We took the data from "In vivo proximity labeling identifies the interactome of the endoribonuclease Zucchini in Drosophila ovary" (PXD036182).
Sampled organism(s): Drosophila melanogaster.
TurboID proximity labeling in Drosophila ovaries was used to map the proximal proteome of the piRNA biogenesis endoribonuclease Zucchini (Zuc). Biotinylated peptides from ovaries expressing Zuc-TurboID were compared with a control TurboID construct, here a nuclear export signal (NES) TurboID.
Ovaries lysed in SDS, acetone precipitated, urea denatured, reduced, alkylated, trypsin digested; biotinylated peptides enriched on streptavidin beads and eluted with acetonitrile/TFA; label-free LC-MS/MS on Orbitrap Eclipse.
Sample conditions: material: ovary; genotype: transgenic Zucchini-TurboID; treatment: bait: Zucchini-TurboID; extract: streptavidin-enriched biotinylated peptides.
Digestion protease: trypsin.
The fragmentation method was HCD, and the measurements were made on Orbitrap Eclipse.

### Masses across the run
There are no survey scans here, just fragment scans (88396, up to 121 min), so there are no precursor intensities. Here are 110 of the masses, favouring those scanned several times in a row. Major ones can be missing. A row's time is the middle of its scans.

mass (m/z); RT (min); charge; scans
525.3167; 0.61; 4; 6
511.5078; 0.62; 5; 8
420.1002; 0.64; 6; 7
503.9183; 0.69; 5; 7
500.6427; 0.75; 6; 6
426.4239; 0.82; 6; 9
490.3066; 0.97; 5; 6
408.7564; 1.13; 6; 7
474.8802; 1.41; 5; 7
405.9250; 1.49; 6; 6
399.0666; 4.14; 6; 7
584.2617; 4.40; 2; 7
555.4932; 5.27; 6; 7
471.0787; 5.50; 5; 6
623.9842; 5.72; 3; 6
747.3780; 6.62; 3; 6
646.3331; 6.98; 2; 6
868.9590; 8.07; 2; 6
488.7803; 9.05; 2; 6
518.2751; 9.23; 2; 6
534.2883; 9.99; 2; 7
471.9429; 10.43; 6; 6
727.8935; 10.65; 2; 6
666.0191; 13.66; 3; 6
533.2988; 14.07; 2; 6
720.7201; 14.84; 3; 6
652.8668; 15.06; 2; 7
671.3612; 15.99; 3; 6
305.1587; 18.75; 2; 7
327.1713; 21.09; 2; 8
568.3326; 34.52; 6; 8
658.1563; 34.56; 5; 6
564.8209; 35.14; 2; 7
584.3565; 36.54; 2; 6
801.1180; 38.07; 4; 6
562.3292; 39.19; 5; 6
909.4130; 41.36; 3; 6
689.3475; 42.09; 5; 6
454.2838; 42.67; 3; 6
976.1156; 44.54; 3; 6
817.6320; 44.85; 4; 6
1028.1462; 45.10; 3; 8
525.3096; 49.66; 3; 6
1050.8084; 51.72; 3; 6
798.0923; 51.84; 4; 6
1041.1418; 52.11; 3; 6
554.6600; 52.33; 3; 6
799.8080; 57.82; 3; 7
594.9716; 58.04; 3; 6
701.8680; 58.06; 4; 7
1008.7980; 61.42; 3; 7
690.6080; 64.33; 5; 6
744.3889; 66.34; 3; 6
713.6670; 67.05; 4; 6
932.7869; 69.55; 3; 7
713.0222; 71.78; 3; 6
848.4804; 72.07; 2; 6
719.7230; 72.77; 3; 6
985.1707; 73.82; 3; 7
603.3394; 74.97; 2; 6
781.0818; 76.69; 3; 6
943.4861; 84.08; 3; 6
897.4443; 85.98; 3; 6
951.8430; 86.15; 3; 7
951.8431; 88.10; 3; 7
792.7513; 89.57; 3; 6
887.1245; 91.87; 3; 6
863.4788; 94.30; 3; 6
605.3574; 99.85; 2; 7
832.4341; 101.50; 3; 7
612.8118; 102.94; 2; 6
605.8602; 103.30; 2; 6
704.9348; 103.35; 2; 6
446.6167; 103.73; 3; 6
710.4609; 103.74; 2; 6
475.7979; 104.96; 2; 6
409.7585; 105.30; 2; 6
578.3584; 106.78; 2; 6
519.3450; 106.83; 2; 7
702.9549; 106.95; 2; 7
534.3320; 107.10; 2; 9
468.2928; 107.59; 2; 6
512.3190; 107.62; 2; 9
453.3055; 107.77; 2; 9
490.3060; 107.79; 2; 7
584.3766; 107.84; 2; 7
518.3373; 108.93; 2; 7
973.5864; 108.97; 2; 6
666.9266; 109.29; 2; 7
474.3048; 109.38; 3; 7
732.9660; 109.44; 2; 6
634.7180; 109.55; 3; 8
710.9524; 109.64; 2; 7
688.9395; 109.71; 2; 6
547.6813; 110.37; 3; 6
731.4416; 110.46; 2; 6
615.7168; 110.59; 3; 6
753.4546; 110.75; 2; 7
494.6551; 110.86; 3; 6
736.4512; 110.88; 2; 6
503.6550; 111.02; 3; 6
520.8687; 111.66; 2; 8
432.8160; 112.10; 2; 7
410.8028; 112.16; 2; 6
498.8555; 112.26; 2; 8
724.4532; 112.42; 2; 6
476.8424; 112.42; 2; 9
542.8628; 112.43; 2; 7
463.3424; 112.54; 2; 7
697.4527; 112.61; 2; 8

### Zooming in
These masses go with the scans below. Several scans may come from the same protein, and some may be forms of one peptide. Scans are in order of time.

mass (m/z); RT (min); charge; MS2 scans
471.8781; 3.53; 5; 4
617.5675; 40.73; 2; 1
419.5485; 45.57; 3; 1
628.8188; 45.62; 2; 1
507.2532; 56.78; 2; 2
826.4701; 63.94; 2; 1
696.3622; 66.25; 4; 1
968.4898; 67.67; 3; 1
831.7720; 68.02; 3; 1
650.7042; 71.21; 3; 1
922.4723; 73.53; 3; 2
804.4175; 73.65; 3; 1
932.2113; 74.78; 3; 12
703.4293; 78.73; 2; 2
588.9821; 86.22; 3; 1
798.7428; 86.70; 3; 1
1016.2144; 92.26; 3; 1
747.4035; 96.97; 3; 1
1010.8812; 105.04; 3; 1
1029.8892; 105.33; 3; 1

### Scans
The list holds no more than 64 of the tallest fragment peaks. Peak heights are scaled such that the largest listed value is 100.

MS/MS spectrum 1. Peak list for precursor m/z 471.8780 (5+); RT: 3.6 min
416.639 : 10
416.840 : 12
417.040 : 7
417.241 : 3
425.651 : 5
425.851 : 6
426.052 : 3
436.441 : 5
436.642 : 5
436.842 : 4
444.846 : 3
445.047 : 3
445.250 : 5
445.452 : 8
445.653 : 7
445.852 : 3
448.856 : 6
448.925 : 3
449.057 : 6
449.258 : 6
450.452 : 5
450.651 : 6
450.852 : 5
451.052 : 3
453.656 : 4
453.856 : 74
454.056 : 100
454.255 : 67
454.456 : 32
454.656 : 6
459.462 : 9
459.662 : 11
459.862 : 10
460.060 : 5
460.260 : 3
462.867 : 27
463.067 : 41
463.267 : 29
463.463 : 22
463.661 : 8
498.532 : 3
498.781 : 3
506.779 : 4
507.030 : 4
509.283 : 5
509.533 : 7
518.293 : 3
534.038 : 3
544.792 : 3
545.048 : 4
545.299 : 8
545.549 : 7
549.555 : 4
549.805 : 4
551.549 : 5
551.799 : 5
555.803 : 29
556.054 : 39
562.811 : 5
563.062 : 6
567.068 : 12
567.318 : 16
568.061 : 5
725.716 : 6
Hits: unassigned

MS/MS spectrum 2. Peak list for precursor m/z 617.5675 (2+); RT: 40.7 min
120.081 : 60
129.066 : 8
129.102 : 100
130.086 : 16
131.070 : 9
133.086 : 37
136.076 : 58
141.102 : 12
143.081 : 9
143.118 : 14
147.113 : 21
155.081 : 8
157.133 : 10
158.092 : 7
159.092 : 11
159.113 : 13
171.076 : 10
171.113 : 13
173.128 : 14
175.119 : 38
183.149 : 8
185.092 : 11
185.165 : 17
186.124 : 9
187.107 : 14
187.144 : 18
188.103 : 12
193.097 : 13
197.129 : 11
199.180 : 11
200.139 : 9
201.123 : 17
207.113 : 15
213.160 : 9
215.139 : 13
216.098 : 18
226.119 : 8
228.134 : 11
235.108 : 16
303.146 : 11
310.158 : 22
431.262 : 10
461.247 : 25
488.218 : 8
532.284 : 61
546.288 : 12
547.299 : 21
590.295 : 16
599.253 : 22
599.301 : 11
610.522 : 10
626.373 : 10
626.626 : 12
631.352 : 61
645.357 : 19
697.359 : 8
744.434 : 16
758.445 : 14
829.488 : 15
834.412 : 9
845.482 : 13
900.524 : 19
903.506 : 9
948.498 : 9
Hits: none found

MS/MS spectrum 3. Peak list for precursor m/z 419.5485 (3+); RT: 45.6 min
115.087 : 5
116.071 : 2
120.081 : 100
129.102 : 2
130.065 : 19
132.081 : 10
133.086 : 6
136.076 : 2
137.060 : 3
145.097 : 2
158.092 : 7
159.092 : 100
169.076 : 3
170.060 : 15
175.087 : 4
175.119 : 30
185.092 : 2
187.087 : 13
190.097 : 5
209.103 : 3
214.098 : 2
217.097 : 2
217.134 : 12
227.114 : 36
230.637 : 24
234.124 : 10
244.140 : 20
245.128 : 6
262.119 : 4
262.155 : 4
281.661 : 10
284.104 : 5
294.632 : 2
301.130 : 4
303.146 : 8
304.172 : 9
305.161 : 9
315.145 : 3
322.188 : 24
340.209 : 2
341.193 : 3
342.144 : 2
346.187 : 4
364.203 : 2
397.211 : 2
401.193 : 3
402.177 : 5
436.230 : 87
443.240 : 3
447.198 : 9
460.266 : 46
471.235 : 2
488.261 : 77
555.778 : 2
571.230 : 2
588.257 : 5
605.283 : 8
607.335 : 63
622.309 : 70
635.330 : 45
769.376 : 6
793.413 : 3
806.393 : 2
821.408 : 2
Hits:
#1 SRPFFWNFR | confident
Assigned peaks: Imm-F at 120.081, y1-NH3 at 158.092, Imm-W at 159.092, y1 at 175.119, int. PF-CO at 217.134, b2-NH3 at 227.114, int. NF-CO at 234.124, b2 at 244.140, int. PF at 245.128, int. NF at 262.119, int. WN at 301.130, y4-NH3^2 at 303.146, y2-NH3 at 305.161, y2 at 322.188, b3 at 341.193, y3 at 436.230, a4 at 460.266, b4-NH3 at 471.235, b4 at 488.261, y4-NH3 at 605.283, a5 at 607.335, y4 at 622.309, b5 at 635.330, y5 at 769.376, a6 at 793.413, b6 at 821.408

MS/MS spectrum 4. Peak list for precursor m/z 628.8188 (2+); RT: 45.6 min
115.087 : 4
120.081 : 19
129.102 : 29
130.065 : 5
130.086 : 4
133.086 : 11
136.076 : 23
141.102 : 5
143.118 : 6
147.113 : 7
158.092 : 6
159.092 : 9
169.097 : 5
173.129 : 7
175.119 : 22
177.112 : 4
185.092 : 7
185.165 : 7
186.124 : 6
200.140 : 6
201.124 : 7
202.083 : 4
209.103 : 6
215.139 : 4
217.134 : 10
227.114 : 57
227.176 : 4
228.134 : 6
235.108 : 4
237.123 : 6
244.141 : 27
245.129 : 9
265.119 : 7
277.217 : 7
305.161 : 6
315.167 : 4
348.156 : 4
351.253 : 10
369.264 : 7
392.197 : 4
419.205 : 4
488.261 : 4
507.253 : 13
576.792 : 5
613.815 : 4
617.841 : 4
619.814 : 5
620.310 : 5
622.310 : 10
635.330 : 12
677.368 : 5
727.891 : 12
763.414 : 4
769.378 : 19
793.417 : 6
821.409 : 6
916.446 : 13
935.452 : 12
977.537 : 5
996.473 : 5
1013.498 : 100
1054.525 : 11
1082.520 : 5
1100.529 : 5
Same neutral mass as scan 3, at another charge and at about the same time. Shared peaks include scan 3's b2, b4, b5, b6, y1, y4 and y5.
Hits:
#1 SRPFFWNFR | confident
Assigned peaks: Imm-F at 120.081, y1-NH3 at 158.092, Imm-W at 159.092, y1 at 175.119, int. PF-CO at 217.134, b2-NH3 at 227.114, b2 at 244.141, int. PF at 245.129, y2-NH3 at 305.161, int. PFF at 392.197, y3-NH3 at 419.205, b4 at 488.261, y7^2 at 507.253, y8-NH3^2 at 576.792, precursor-H2O^2 at 619.814, precursor-NH3^2 at 620.310, y4 at 622.310, b5 at 635.330, y5 at 769.378, a6 at 793.417, b6 at 821.409, y6 at 916.446, b7 at 935.452, y7-NH3 at 996.473, y7 at 1013.498, a8 at 1054.525, b8 at 1082.520

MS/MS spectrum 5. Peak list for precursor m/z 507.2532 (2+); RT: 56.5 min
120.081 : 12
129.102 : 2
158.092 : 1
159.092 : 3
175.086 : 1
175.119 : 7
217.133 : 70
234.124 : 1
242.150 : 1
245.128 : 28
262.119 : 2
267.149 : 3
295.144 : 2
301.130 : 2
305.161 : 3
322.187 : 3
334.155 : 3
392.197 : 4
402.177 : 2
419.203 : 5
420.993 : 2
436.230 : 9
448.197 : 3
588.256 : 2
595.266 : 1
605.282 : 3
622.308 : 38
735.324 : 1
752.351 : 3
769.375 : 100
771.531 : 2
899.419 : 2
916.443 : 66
Compared with scan 4, this peptide measures about 243.13 Da lighter. Shared peaks include that scan's y1, y4, y5 and y6. Moved by the same mass: scan 4's b4 to 245.128 (b2 here), b5 to 392.197 (b3 here).
Hits:
#1 PFFWNFR | confident
Assigned peaks: Imm-F at 120.081, y1-NH3 at 158.092, Imm-W at 159.092, y1 at 175.119, a2 at 217.133, int. NF-CO at 234.124, b2 at 245.128, int. NF at 262.119, int. FF-CO at 267.149, int. FF at 295.144, int. WN at 301.130, y2-NH3 at 305.161, y2 at 322.187, int. FW at 334.155, b3 at 392.197, y3-NH3 at 419.203, y3 at 436.230, int. FWN at 448.197, int. FFWN at 595.266, y4-NH3 at 605.282, y4 at 622.308, y5-NH3 at 752.351, y5 at 769.375, y6-NH3 at 899.419, y6 at 916.443

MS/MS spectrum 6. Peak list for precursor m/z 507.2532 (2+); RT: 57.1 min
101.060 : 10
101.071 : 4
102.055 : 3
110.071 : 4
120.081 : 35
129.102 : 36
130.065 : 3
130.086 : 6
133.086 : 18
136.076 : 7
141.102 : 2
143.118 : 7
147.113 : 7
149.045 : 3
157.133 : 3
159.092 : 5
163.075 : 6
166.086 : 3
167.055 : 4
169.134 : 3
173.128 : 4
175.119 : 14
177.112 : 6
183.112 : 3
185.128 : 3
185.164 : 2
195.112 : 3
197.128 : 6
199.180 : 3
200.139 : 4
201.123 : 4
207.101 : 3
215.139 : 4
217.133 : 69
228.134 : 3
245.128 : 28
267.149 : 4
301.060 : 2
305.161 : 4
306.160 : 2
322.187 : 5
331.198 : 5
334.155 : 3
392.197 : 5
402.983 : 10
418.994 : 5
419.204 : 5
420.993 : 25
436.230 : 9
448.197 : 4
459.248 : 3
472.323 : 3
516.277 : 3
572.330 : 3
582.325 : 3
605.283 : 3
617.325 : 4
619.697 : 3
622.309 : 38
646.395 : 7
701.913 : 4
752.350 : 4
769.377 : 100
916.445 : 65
Same precursor as scan 5. The peaks in common include scan 5's b2, b3, y1, y2, y3, y4, y5 and y6.
Hits:
#1 PFFWNFR | confident
Assigned peaks: Imm-F at 120.081, Imm-W at 159.092, y1 at 175.119, a2 at 217.133, b2 at 245.128, y2-NH3 at 305.161, int. FW-CO at 306.160, y2 at 322.187, int. FW at 334.155, b3 at 392.197, y3-NH3 at 419.204, y3 at 436.230, int. FWN at 448.197, y4-NH3 at 605.283, y4 at 622.309, y5-NH3 at 752.350, y5 at 769.377, y6 at 916.445

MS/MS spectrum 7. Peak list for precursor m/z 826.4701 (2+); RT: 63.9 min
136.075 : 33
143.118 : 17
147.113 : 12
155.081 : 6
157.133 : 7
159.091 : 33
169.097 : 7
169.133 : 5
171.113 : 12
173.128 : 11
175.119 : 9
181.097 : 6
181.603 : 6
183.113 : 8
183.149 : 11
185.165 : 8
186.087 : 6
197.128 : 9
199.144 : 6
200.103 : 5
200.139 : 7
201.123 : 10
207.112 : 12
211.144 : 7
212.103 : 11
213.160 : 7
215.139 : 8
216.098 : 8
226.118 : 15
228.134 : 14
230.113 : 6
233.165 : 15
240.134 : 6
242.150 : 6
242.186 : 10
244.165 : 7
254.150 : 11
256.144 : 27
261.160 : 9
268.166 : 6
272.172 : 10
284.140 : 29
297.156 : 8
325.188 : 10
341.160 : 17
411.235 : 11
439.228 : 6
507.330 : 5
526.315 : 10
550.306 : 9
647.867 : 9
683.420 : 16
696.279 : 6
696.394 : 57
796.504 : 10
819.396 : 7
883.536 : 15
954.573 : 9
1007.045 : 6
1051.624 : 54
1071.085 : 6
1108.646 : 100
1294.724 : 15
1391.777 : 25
Hits:
#1 FIPWGPASIQVALPR | confident
Assigned peaks: int. VA-CO at 143.118, int. GP at 155.081, Imm-W at 159.091, int. PA at 169.097, int. VA at 171.113, int. SI-CO at 173.128, y1 at 175.119, int. SI-H2O at 183.113, int. IP-CO at 183.149, int. QV-CO at 200.139, int. SI at 201.123, int. IP at 211.144, int. GPA at 226.118, int. QV at 228.134, a2 at 233.165, int. IQ at 242.150, int. PW-CO at 256.144, b2 at 261.160, y2 at 272.172, int. PW at 284.140, int. PWG at 341.160, y10^2 at 526.315, y12^2 at 647.867, y6 at 683.420, y13^2 at 696.394, y7 at 796.504, y8 at 883.536, y9 at 954.573, y10 at 1051.624, y11 at 1108.646, y12 at 1294.724, y13 at 1391.777

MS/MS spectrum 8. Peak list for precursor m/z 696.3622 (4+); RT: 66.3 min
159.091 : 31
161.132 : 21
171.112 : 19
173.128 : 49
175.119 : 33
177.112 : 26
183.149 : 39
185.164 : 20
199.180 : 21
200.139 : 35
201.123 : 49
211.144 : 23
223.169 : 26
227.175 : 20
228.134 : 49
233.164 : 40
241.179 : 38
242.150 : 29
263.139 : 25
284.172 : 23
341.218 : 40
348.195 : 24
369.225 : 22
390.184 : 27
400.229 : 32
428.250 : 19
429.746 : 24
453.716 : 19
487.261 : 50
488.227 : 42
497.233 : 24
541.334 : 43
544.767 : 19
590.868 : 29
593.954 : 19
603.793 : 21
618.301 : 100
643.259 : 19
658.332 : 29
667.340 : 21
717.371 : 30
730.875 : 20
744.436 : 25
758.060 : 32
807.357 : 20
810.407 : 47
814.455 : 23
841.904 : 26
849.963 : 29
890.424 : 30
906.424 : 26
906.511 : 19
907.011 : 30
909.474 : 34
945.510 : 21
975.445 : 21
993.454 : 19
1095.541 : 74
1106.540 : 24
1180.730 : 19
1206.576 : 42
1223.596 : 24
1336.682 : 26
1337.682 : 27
Hits:
#1 QSRQC(+57.02)FVSILNIIQGEVDPSQVHK | confident
Assigned peaks: y2 at 284.172, int. ILN at 341.218, y6^2 at 348.195, int. SILN at 428.250, b7^2 at 453.716, b8-H2O^2 at 488.227, b8^2 at 497.233, b9-H2O^2 at 544.767, y11-NH3^2 at 603.793, b5-NH3 at 643.259, b11-H2O^2 at 658.332, b11^2 at 667.340, b6 at 807.357, y7 at 810.407, b7 at 906.424, y8 at 909.474, b8-H2O at 975.445, b8 at 993.454, y10 at 1095.541, b9 at 1106.540, y11-NH3 at 1206.576, y11 at 1223.596, y12 at 1336.682, y12 isotope at 1337.682
Probable second peptide in the scan: FLPVKKSSDLLLVMSNLYTLKNGSLVMSPQR, charge 5, m/z 696.59; its peaks: y1 at 175.119, y3 at 400.229, y4 at 487.261, y5 at 618.301, y6 at 717.371

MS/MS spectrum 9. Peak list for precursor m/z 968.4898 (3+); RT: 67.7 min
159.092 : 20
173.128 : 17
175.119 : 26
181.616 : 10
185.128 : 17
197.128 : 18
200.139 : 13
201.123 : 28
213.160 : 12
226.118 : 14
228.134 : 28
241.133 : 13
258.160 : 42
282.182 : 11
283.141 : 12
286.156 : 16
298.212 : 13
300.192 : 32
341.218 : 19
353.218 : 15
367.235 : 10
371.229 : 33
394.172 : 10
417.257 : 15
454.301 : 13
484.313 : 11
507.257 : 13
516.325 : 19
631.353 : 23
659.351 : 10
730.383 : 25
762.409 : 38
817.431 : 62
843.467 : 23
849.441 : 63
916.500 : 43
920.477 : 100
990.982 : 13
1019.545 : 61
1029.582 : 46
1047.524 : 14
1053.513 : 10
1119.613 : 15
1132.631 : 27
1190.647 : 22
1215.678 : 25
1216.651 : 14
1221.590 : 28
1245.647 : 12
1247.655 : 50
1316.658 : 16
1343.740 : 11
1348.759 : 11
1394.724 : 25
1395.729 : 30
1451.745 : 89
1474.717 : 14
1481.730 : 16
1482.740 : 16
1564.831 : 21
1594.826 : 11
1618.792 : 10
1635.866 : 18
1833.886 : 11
Hits:
#1 WVEGPQLLFSGAC(+57.02)DQSVLVWDVGGKR | confident
Assigned peaks: Imm-W at 159.092, y1 at 175.119, a2 at 258.160, int. SVL-H2O at 282.182, int. GPQ at 283.141, b2 at 286.156, int. SVL at 300.192, y4 at 417.257, y5 at 516.325, y6 at 631.353, y7 at 817.431, y8 at 916.500, y18^2 at 990.982, y9 at 1029.582, y19^2 at 1047.524, y11 at 1215.678, y12 at 1343.740, y14 at 1618.792, y17 at 1833.886

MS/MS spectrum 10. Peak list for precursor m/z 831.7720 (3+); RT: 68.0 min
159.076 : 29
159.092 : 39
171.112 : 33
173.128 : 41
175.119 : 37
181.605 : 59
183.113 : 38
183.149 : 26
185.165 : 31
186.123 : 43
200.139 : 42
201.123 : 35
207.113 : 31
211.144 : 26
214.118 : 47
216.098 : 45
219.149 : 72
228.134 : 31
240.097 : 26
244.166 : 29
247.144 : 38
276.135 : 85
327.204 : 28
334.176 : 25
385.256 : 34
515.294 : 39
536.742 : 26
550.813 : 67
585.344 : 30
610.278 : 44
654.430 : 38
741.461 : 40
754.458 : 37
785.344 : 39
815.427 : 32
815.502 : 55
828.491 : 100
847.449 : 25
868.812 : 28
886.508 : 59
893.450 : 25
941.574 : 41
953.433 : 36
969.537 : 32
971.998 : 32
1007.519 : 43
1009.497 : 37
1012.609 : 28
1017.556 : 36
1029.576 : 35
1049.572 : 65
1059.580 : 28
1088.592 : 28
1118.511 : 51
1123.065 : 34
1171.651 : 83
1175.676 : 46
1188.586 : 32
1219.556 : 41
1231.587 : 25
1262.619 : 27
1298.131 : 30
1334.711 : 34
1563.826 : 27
Hits:
#1 VSNNHVSGYNFVYAISSGVLPLR | probable
Assigned peaks: y1 at 175.119, int. VYA at 334.176, y3 at 385.256, b10^2 at 536.742, b11^2 at 610.278, y6 at 654.430, y7 at 741.461, y8 at 828.491, y9 at 941.574, y10 at 1012.609, y11 at 1175.676, b11 at 1219.556
Probable second peptide in the scan: RPETADDVSFIATAQKSAELFYSTINARPK, charge 4, m/z 832.43; its peaks: y2 at 244.166, y5 at 585.344, b7 at 785.344, y8 at 886.508, y9 at 1049.572, b10 at 1118.511, b11 at 1231.587

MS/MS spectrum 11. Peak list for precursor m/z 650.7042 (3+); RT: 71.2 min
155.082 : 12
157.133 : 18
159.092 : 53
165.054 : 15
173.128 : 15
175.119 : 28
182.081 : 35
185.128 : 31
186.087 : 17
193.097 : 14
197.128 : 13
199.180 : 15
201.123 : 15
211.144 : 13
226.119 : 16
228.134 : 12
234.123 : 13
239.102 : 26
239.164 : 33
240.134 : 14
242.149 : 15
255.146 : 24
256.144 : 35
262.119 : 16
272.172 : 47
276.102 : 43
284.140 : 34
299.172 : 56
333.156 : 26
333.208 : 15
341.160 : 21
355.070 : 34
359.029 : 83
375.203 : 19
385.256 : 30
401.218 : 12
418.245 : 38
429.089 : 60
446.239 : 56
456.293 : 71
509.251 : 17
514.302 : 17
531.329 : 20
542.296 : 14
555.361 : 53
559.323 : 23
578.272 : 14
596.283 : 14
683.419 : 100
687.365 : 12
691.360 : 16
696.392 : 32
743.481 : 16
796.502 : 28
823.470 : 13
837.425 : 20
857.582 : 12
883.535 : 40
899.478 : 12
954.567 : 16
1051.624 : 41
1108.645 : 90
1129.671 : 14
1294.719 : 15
Relative to scan 7, this peptide measures about 298.17 Da heavier. Shared peaks include scan 7's y6, y7, y8, y9, y10, y11, y12 and y13^2. Shifted by that mass: scan 7's b2 to 559.323 (b5 here).
Hits:
#1 LANFIPWGPASIQVALPR | confident
Assigned peaks: int. GP at 155.082, a2 at 157.133, Imm-W at 159.092, int. SI-CO at 173.128, y1 at 175.119, b2 at 185.128, int. AN at 186.087, int. SI at 201.123, int. IP at 211.144, int. GPA at 226.119, int. QV at 228.134, int. NF-CO at 234.123, int. IQ at 242.149, y2-NH3 at 255.146, int. PW-CO at 256.144, int. NF at 262.119, y2 at 272.172, int. PW at 284.140, b3 at 299.172, int. ANF at 333.156, int. PWG at 341.160, int. NFI at 375.203, y3 at 385.256, a4 at 418.245, b4 at 446.239, y4 at 456.293, int. PWGPA at 509.251, a5 at 531.329, b5-NH3 at 542.296, y5 at 555.361, b5 at 559.323, int. PWGPAS at 596.283, y6 at 683.419, y13^2 at 696.392, y7 at 796.502, y8 at 883.535, b8 at 899.478, y9 at 954.567, y10 at 1051.624, y11 at 1108.645, y12 at 1294.719

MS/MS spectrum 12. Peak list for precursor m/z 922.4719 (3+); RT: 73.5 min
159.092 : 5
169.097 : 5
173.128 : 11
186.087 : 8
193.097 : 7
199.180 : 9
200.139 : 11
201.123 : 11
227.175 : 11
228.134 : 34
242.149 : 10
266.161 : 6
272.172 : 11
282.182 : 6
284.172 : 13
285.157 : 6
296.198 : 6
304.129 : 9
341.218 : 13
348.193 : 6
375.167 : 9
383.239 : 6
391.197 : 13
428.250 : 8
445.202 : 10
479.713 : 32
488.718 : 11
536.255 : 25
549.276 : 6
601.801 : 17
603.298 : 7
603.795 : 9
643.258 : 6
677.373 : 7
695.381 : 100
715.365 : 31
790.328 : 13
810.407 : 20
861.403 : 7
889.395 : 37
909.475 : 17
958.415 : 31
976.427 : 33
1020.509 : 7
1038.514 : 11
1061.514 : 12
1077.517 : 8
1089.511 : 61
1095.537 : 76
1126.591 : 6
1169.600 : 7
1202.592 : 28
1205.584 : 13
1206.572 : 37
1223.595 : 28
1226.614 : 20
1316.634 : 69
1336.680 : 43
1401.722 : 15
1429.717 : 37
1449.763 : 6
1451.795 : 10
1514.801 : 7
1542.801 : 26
Compared with scan 8, this peptide measures about 17.03 Da lighter. Recurring here: that scan's y2, y6^2, y7, y8, y10, y11 and y12. Moved by the same mass, divided by the ion's charge: scan 8's b6 to 790.328, b7 to 889.395, b7^2 to 445.202, b8 to 976.427, b8^2 to 488.718.
Hits:
#1 (-17.03)-QSRQC(+57.02)FVSILNIIQGEVDPSQVHK | confident
Assigned peaks: int. SI-CO at 173.128, int. QG at 186.087, int. IL-CO at 199.180, int. LN-CO at 200.139, int. SI at 201.123, int. IL at 227.175, int. LN at 228.134, int. IQ at 242.149, y2-H2O at 266.161, y2 at 284.172, int. ILN at 341.218, y6^2 at 348.193, y3 at 383.239, int. SILN at 428.250, b7^2 at 445.202, b8-H2O^2 at 479.713, b8^2 at 488.718, b9-H2O^2 at 536.255, int. PSQVH at 549.276, b10^2 at 601.801, y11-H2O^2 at 603.298, y11-NH3^2 at 603.795, b5 at 643.258, y6-H2O at 677.373, y6 at 695.381, b12^2 at 715.365, b6 at 790.328, y7 at 810.407, a7 at 861.403, b7 at 889.395, y8 at 909.475, b8-H2O at 958.415, b8 at 976.427, y9-H2O at 1020.509, y9 at 1038.514, a9 at 1061.514, y10-H2O at 1077.517, b9 at 1089.511, y10 at 1095.537, b10 at 1202.592, y11-H2O at 1205.584, y11-NH3 at 1206.572, y11 at 1223.595, b11 at 1316.634, y12 at 1336.680, a12 at 1401.722, b12 at 1429.717, y13 at 1449.763, a13 at 1514.801, b13 at 1542.801

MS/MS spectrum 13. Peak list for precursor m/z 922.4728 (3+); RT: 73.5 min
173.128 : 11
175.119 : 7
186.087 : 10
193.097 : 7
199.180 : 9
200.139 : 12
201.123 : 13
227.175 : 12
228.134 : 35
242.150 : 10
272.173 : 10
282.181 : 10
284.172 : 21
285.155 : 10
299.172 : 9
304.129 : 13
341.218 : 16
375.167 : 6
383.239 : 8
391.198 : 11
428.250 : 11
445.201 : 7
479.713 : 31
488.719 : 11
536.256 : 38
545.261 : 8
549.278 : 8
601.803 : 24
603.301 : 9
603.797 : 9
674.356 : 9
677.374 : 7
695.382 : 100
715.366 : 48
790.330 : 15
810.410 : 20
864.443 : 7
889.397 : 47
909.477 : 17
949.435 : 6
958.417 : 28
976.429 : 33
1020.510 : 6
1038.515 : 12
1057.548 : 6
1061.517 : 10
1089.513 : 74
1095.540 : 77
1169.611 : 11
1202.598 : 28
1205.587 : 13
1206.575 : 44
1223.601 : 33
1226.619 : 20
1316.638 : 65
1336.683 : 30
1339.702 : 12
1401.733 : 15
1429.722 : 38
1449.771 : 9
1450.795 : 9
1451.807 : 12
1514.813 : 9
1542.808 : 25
The same precursor as scan 12 and at about the same time. Recurring here: that scan's y6, y7, y8, y9, y10, y11, y12 and y13.
Hits:
#1 (-17.03)-QSRQC(+57.02)FVSILNIIQGEVDPSQVHK | confident
Assigned peaks: int. SI-CO at 173.128, int. QG at 186.087, int. IL-CO at 199.180, int. LN-CO at 200.139, int. SI at 201.123, int. IL at 227.175, int. LN at 228.134, int. IQ at 242.150, y2 at 284.172, int. IQG at 299.172, int. ILN at 341.218, y3 at 383.239, int. SILN at 428.250, b7^2 at 445.201, b8-H2O^2 at 479.713, b8^2 at 488.719, b9-H2O^2 at 536.256, b9^2 at 545.261, int. PSQVH at 549.278, b10^2 at 601.803, y11-H2O^2 at 603.301, y11-H2O^2 isotope at 603.797, y6-H2O at 677.374, y6 at 695.382, b12^2 at 715.366, b6 at 790.330, y7 at 810.410, b15^2 at 864.443, b7 at 889.397, y8 at 909.477, b8-H2O at 958.417, b8 at 976.429, y9-H2O at 1020.510, y9 at 1038.515, a9 at 1061.517, b9 at 1089.513, y10 at 1095.540, b10 at 1202.598, y11-H2O at 1205.587, y11-NH3 at 1206.575, y11 at 1223.601, b11 at 1316.638, y12 at 1336.683, a12 at 1401.733, b12 at 1429.722, y13 at 1449.771, a13 at 1514.813, b13 at 1542.808

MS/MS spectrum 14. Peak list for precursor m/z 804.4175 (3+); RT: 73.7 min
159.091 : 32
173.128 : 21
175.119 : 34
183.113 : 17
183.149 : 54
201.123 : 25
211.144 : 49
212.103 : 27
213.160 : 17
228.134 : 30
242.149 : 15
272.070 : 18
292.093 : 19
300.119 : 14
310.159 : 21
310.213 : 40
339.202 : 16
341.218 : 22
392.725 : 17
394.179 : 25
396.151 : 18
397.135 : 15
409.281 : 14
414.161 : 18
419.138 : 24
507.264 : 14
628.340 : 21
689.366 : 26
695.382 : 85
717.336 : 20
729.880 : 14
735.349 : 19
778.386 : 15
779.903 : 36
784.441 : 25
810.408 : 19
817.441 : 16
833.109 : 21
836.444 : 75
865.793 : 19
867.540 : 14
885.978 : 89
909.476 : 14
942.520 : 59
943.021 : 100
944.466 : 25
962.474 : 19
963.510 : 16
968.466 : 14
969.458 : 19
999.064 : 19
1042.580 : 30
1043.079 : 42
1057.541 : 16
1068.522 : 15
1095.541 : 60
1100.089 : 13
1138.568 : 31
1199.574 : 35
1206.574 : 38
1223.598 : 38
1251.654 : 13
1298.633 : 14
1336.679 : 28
Against scan 8, the neutral mass is about 371.19 Da lighter. The peaks in common include that scan's y7, y8, y10, y11 and y12. Moved by the same mass: scan 8's b9 to 735.349 (b6 here).
Hits:
#1 QC(+57.02)FVSILNIIQGEVDPSQVHK | probable
Assigned peaks: b2-NH3 at 272.070, int. DPS at 300.119, int. ILN at 341.218, b3-NH3 at 419.138, y6 at 695.382, b6-H2O at 717.336, b6 at 735.349, y7 at 810.408, y8 at 909.476, b8-H2O at 944.466, b8 at 962.474, b9-H2O at 1057.541, y10 at 1095.541, y11-NH3 at 1206.574, y11 at 1223.598, y12 at 1336.679

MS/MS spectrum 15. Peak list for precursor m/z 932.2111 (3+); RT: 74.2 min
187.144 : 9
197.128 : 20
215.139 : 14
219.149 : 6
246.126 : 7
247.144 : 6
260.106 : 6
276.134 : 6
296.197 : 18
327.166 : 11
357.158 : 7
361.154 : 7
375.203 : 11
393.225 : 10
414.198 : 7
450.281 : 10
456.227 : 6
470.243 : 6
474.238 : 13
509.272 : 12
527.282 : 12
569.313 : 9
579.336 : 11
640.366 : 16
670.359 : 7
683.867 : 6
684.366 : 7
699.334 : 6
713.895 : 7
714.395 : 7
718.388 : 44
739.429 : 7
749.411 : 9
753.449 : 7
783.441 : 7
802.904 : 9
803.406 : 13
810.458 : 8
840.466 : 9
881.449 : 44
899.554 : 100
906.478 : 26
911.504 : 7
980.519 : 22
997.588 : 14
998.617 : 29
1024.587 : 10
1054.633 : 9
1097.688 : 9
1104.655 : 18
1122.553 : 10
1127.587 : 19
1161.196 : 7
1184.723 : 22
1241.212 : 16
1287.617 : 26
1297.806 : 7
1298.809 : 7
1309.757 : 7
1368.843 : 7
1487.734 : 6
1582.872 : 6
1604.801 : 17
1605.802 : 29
Hits: no reliable match

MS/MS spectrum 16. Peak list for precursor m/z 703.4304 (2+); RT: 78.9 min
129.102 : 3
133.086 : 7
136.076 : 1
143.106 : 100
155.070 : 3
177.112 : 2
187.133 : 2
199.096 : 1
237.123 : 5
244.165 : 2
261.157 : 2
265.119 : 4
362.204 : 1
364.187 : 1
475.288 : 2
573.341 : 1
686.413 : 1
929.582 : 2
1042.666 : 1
Hits:
#1 TYVIALQFLLPK | probable
Assigned peaks: y1-H2O at 129.102, Imm-Y at 136.076, a2 at 237.123, y2 at 244.165, b2 at 265.119, b3 at 364.187, y8 at 929.582, y9 at 1042.666

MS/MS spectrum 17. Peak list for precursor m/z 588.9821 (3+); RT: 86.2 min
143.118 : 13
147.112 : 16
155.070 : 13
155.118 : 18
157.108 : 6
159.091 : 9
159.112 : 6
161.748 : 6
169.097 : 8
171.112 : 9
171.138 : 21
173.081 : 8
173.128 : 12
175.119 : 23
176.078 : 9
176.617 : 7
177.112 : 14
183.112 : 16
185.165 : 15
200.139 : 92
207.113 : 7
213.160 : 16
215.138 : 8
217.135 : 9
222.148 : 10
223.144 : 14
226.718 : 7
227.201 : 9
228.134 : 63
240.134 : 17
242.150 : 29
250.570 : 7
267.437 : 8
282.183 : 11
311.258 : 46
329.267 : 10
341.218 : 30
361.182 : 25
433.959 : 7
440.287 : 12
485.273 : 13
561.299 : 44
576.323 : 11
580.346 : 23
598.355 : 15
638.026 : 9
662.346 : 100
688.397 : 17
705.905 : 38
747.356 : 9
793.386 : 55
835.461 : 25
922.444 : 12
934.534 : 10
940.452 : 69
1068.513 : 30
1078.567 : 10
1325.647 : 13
Hits:
#1 NIIVSAVQFMTSIGER | confident
Assigned peaks: int. AV-CO at 143.118, y1-H2O at 157.108, int. AV at 171.112, y1 at 175.119, int. IV-CO at 185.165, a2 at 200.139, int. IV at 213.160, b2 at 228.134, b3 at 341.218, y3 at 361.182, b4 at 440.287, y5 at 561.299, b6-H2O at 580.346, b6 at 598.355, y6 at 662.346, y7 at 793.386, y8-H2O at 922.444, y8 at 940.452, y9 at 1068.513, y12 at 1325.647

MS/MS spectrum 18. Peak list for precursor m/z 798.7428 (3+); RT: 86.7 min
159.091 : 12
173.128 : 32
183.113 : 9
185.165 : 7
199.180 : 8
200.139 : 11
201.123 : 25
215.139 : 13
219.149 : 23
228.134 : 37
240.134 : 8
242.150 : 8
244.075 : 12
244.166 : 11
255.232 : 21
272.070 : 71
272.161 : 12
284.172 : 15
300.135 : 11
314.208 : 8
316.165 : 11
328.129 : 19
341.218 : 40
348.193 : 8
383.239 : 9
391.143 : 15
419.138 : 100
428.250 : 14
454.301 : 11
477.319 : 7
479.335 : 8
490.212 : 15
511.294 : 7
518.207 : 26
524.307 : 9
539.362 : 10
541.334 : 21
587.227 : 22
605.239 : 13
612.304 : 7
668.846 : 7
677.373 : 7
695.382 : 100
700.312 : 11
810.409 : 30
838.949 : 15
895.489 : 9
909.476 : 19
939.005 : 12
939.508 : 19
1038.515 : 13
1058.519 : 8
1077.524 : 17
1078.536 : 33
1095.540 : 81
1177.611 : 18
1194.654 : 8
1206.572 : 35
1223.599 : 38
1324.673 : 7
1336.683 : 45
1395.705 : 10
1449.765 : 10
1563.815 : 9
Relative to scan 14, the neutral mass is about 17.02 Da lighter. Shared peaks include scan 14's y6, y7, y8, y10, y11 and y12.
Hits:
#1 (-17.03)-QC(+57.02)FVSILNIIQGEVDPSQVHK | confident
Assigned peaks: int. SI-CO at 173.128, int. SI-H2O at 183.113, int. LN-CO at 200.139, int. SI at 201.123, int. LN at 228.134, int. IQ at 242.150, a2 at 244.075, b2 at 272.070, y2 at 284.172, int. SIL at 314.208, int. ILN at 341.218, y6^2 at 348.193, y3 at 383.239, a3 at 391.143, b3 at 419.138, int. SILN at 428.250, int. ILNI at 454.301, a4 at 490.212, y4 at 511.294, b4 at 518.207, b5-H2O at 587.227, b5 at 605.239, y11^2 at 612.304, y12^2 at 668.846, y6-H2O at 677.373, y6 at 695.382, b6-H2O at 700.312, y7 at 810.409, y15^2 at 838.949, y16^2 at 895.489, y8 at 909.476, y17^2 at 939.005, y17^2 isotope at 939.508, y9 at 1038.515, y10-H2O at 1077.524, y10 at 1095.540, y11-NH3 at 1206.572, y11 at 1223.599, y12 at 1336.683, y13 at 1449.765, y14 at 1563.815

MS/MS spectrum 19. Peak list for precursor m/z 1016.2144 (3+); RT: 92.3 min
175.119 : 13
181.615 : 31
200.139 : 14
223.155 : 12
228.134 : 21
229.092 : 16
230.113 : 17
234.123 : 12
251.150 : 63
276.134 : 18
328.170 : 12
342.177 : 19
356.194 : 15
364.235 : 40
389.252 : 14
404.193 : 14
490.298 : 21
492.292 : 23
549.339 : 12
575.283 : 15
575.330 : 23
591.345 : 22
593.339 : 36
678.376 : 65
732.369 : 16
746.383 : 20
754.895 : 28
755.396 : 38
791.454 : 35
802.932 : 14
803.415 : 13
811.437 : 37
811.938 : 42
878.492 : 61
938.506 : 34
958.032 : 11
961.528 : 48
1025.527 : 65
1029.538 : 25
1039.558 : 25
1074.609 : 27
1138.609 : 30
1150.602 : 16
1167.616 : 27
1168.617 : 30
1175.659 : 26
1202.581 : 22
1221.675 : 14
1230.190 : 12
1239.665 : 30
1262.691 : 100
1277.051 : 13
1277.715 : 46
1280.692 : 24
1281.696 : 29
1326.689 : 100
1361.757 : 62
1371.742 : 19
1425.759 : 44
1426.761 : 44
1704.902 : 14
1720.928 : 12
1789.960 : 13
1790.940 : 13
Hits:
#1 LHIQTPTFTQINNLVSTIM(+15.99)SLSTTTLR | confident
Assigned peaks: y1 at 175.119, int. IN-CO at 200.139, a2 at 223.155, int. IN at 228.134, int. NN at 229.092, int. QT at 230.113, b2 at 251.150, int. INN at 342.177, int. QIN at 356.194, b3 at 364.235, y3 at 389.252, y4 at 490.298, b4 at 492.292, int. PTFTQ at 575.283, b5-H2O at 575.330, y5 at 591.345, b5 at 593.339, y6 at 678.376, b13-NH3^2 at 746.383, b13^2 at 754.895, b13^2 isotope at 755.396, b14-NH3^2 at 802.932, b14^2 at 811.437, b14^2 isotope at 811.938, y8 at 878.492, b8 at 938.506, y9-CH4SO at 961.528, y9 at 1025.527, b9 at 1039.558, y10-CH4SO at 1074.609, y10 at 1138.609, b10 at 1167.616, b10 isotope at 1168.617, y11-CH4SO at 1175.659, y11 at 1239.665, b11-H2O at 1262.691, b11 at 1280.692, b11 isotope at 1281.696, y12 at 1326.689, y13-CH4SO at 1361.757, y13 at 1425.759, y13 isotope at 1426.761, b15 at 1720.928, b16-H2O at 1789.960, b16-NH3 at 1790.940

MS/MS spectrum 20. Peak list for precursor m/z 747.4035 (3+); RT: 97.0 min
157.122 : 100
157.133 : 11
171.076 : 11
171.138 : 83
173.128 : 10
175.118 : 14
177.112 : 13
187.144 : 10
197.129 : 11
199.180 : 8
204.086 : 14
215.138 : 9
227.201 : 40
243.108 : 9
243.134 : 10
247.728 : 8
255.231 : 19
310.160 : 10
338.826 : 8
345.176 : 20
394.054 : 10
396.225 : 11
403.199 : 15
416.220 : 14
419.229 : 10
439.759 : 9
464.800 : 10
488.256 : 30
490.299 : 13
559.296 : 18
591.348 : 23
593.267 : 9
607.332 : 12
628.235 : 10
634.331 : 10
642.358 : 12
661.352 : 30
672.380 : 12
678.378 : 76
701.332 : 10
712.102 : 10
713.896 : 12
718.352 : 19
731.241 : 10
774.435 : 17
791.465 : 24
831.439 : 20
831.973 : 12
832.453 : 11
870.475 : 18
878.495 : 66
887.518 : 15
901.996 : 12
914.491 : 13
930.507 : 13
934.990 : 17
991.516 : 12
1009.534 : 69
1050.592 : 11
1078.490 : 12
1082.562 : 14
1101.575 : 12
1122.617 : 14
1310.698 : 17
Against scan 19, this peptide measures about 806.43 Da lighter. Recurring here: that scan's y1, y4, y5, y6 and y8.
Hits:
#1 FTQINNLVSTIMSLSTTTLR | confident
Assigned peaks: y1 at 175.118, y4 at 490.299, y5 at 591.348, y6-NH3 at 661.352, y6 at 678.378, b6-NH3 at 701.332, b6 at 718.352, y7-NH3 at 774.435, y7 at 791.465, b7 at 831.439, y8 at 878.495, b8 at 930.507, y9-H2O at 991.516, y9 at 1009.534, y10 at 1122.617, y12 at 1310.698

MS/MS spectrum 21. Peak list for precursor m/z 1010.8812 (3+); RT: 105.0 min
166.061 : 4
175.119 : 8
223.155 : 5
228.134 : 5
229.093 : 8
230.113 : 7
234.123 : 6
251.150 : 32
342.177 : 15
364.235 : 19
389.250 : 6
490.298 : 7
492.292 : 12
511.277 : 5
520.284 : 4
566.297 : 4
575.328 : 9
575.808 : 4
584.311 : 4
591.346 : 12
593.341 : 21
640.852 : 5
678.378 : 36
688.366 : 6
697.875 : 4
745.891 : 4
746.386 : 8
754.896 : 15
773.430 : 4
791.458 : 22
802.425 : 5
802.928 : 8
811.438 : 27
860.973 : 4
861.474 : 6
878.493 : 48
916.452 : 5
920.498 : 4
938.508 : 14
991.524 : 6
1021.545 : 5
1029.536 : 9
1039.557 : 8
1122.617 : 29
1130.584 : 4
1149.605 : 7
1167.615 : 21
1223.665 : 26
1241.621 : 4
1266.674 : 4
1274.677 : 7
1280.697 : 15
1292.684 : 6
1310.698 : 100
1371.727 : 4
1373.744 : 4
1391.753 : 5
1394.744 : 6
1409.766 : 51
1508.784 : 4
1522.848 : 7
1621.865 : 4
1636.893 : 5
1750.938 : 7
Relative to scan 19, this peptide measures about 16.00 Da lighter. The peaks in common include scan 19's b13^2, b14^2, y1, y3, y4, y5, y6 and y8. Moved by the same mass: that scan's y10 to 1122.617, y11 to 1223.665, y12 to 1310.698, y13 to 1409.766.
Hits:
#1 LHIQTPTFTQINNLVSTIMSLSTTTLR | confident
Assigned peaks: y1 at 175.119, a2 at 223.155, int. IN at 228.134, int. NN at 229.093, int. QT at 230.113, b2 at 251.150, int. INN at 342.177, b3 at 364.235, y3 at 389.250, y4 at 490.298, b4 at 492.292, b9-H2O^2 at 511.277, b9^2 at 520.284, b5-H2O at 575.328, b10^2 at 584.311, y5 at 591.346, b5 at 593.341, b11^2 at 640.852, y6 at 678.378, int. PTFTQI at 688.366, b12^2 at 697.875, b13-H2O^2 at 745.891, b13-NH3^2 at 746.386, b13^2 at 754.896, b7-H2O at 773.430, y7 at 791.458, b14-H2O^2 at 802.425, b14-NH3^2 at 802.928, b14^2 at 811.438, b15^2 at 860.973, y8-NH3 at 861.474, y8 at 878.493, b8-H2O at 920.498, b8 at 938.508, y9-H2O at 991.524, b9-H2O at 1021.545, b9 at 1039.557, y10 at 1122.617, b10-H2O at 1149.605, b10 at 1167.615, y11 at 1223.665, b11 at 1280.697, y12-H2O at 1292.684, y12 at 1310.698, y13-H2O at 1391.753, b12 at 1394.744, y13 at 1409.766, b13 at 1508.784, y14 at 1522.848, b14 at 1621.865, y15 at 1636.893, y16 at 1750.938

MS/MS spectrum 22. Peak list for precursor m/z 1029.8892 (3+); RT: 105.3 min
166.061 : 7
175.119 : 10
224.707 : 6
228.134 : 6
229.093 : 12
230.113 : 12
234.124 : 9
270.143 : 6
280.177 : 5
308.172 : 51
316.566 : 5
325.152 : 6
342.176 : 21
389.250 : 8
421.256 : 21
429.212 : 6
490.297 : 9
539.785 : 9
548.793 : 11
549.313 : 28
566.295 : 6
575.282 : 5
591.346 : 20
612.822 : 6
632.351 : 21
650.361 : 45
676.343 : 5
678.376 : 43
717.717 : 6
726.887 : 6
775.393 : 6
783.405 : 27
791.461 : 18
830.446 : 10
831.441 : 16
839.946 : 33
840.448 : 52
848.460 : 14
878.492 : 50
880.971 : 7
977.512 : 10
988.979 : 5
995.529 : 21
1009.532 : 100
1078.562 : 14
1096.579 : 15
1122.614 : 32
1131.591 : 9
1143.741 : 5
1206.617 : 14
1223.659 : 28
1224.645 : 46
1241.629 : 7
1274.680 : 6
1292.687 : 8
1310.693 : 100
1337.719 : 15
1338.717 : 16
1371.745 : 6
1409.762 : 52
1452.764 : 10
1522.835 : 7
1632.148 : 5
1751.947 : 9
Relative to scan 21, this peptide measures about 57.02 Da heavier. Recurring here: that scan's y6, y7, y8, y10, y11, y12, y13 and y14. Shifted by that mass: scan 21's b2 to 308.172, b3 to 421.256, b4 to 549.313, b5 to 650.361, b8 to 995.529.
Hits:
#1 (+57.02)-LHIQTPTFTQINNLVSTIMSLSTTTLR | likely
Assigned peaks: y1 at 175.119, int. IN at 228.134, int. NN at 229.093, int. QT at 230.113, a2 at 280.177, b2 at 308.172, int. INN at 342.176, y3 at 389.250, b3 at 421.256, y4 at 490.297, b9-H2O^2 at 539.785, b9^2 at 548.793, b4 at 549.313, int. PTFTQ at 575.282, y5 at 591.346, b10^2 at 612.822, b5-H2O at 632.351, b5 at 650.361, y6 at 678.376, b13^2 at 783.405, y7 at 791.461, b7-H2O at 830.446, b7-NH3 at 831.441, b14^2 at 839.946, b14^2 isotope at 840.448, b7 at 848.460, y8 at 878.492, b15-NH3^2 at 880.971, b8-H2O at 977.512, b8 at 995.529, y9 at 1009.532, b9-H2O at 1078.562, b9 at 1096.579, y10 at 1122.614, b10-H2O at 1206.617, y11 at 1223.659, b10 at 1224.645, y12-H2O at 1292.687, y12 at 1310.693, b11 at 1337.719, b11 isotope at 1338.717, y13 at 1409.762, y14 at 1522.835

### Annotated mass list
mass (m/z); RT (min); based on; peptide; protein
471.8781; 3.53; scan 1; unknown; -
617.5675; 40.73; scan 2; unknown; -
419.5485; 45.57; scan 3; SRPFFWNFR; Wdfy2
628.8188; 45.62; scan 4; SRPFFWNFR; Wdfy2
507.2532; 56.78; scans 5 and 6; PFFWNFR; Wdfy2
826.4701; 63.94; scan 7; FIPWGPASIQVALPR; gammaTub37C
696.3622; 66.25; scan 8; QSRQC(+57.02)FVSILNIIQGEVDPSQVHK; gammaTub37C
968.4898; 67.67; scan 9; WVEGPQLLFSGAC(+57.02)DQSVLVWDVGGKR; Wdfy2
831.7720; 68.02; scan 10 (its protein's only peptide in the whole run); VSNNHVSGYNFVYAISSGVLPLR; CG1523 (rests on one peptide)
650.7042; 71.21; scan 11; LANFIPWGPASIQVALPR; gammaTub37C
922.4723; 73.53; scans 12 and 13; (-17.03)-QSRQC(+57.02)FVSILNIIQGEVDPSQVHK; gammaTub37C
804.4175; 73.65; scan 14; QC(+57.02)FVSILNIIQGEVDPSQVHK; gammaTub37C
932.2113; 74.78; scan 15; unknown; -
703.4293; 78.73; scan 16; TYVIALQFLLPK; Ltn1
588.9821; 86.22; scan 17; NIIVSAVQFMTSIGER; Ltn1
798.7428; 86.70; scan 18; (-17.03)-QC(+57.02)FVSILNIIQGEVDPSQVHK; gammaTub37C
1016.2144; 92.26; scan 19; LHIQTPTFTQINNLVSTIM(+15.99)SLSTTTLR; gammaTub37C
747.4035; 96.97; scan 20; FTQINNLVSTIMSLSTTTLR; gammaTub37C
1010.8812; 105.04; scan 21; LHIQTPTFTQINNLVSTIMSLSTTTLR; gammaTub37C
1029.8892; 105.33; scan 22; (+57.02)-LHIQTPTFTQINNLVSTIMSLSTTTLR (uncertain); gammaTub37C, if the peptide is right

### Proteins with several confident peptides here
- Scans 3, 4, 5, 6 and 9: 3 peptides of LD41958p (Wdfy2, Q9VKW1). These scans cover residues 215-240 and 299-307 of its 408 residues.
- Scans 7, 8, 11, 12, 13, 14, 18, 19, 20 and 21: 6 peptides of Tubulin gamma-2 chain (gammaTub37C, P42271). These scans cover residues 218-244, 313-336 and 346-363 of its 457 residues. Scan 22 may belong here too.
- Scans 16 and 17: 2 peptides of E3 ubiquitin-protein ligase listerin (Ltn1, Q9VW09). These scans cover residues 1118-1129 and 1175-1190 of its 1747 residues.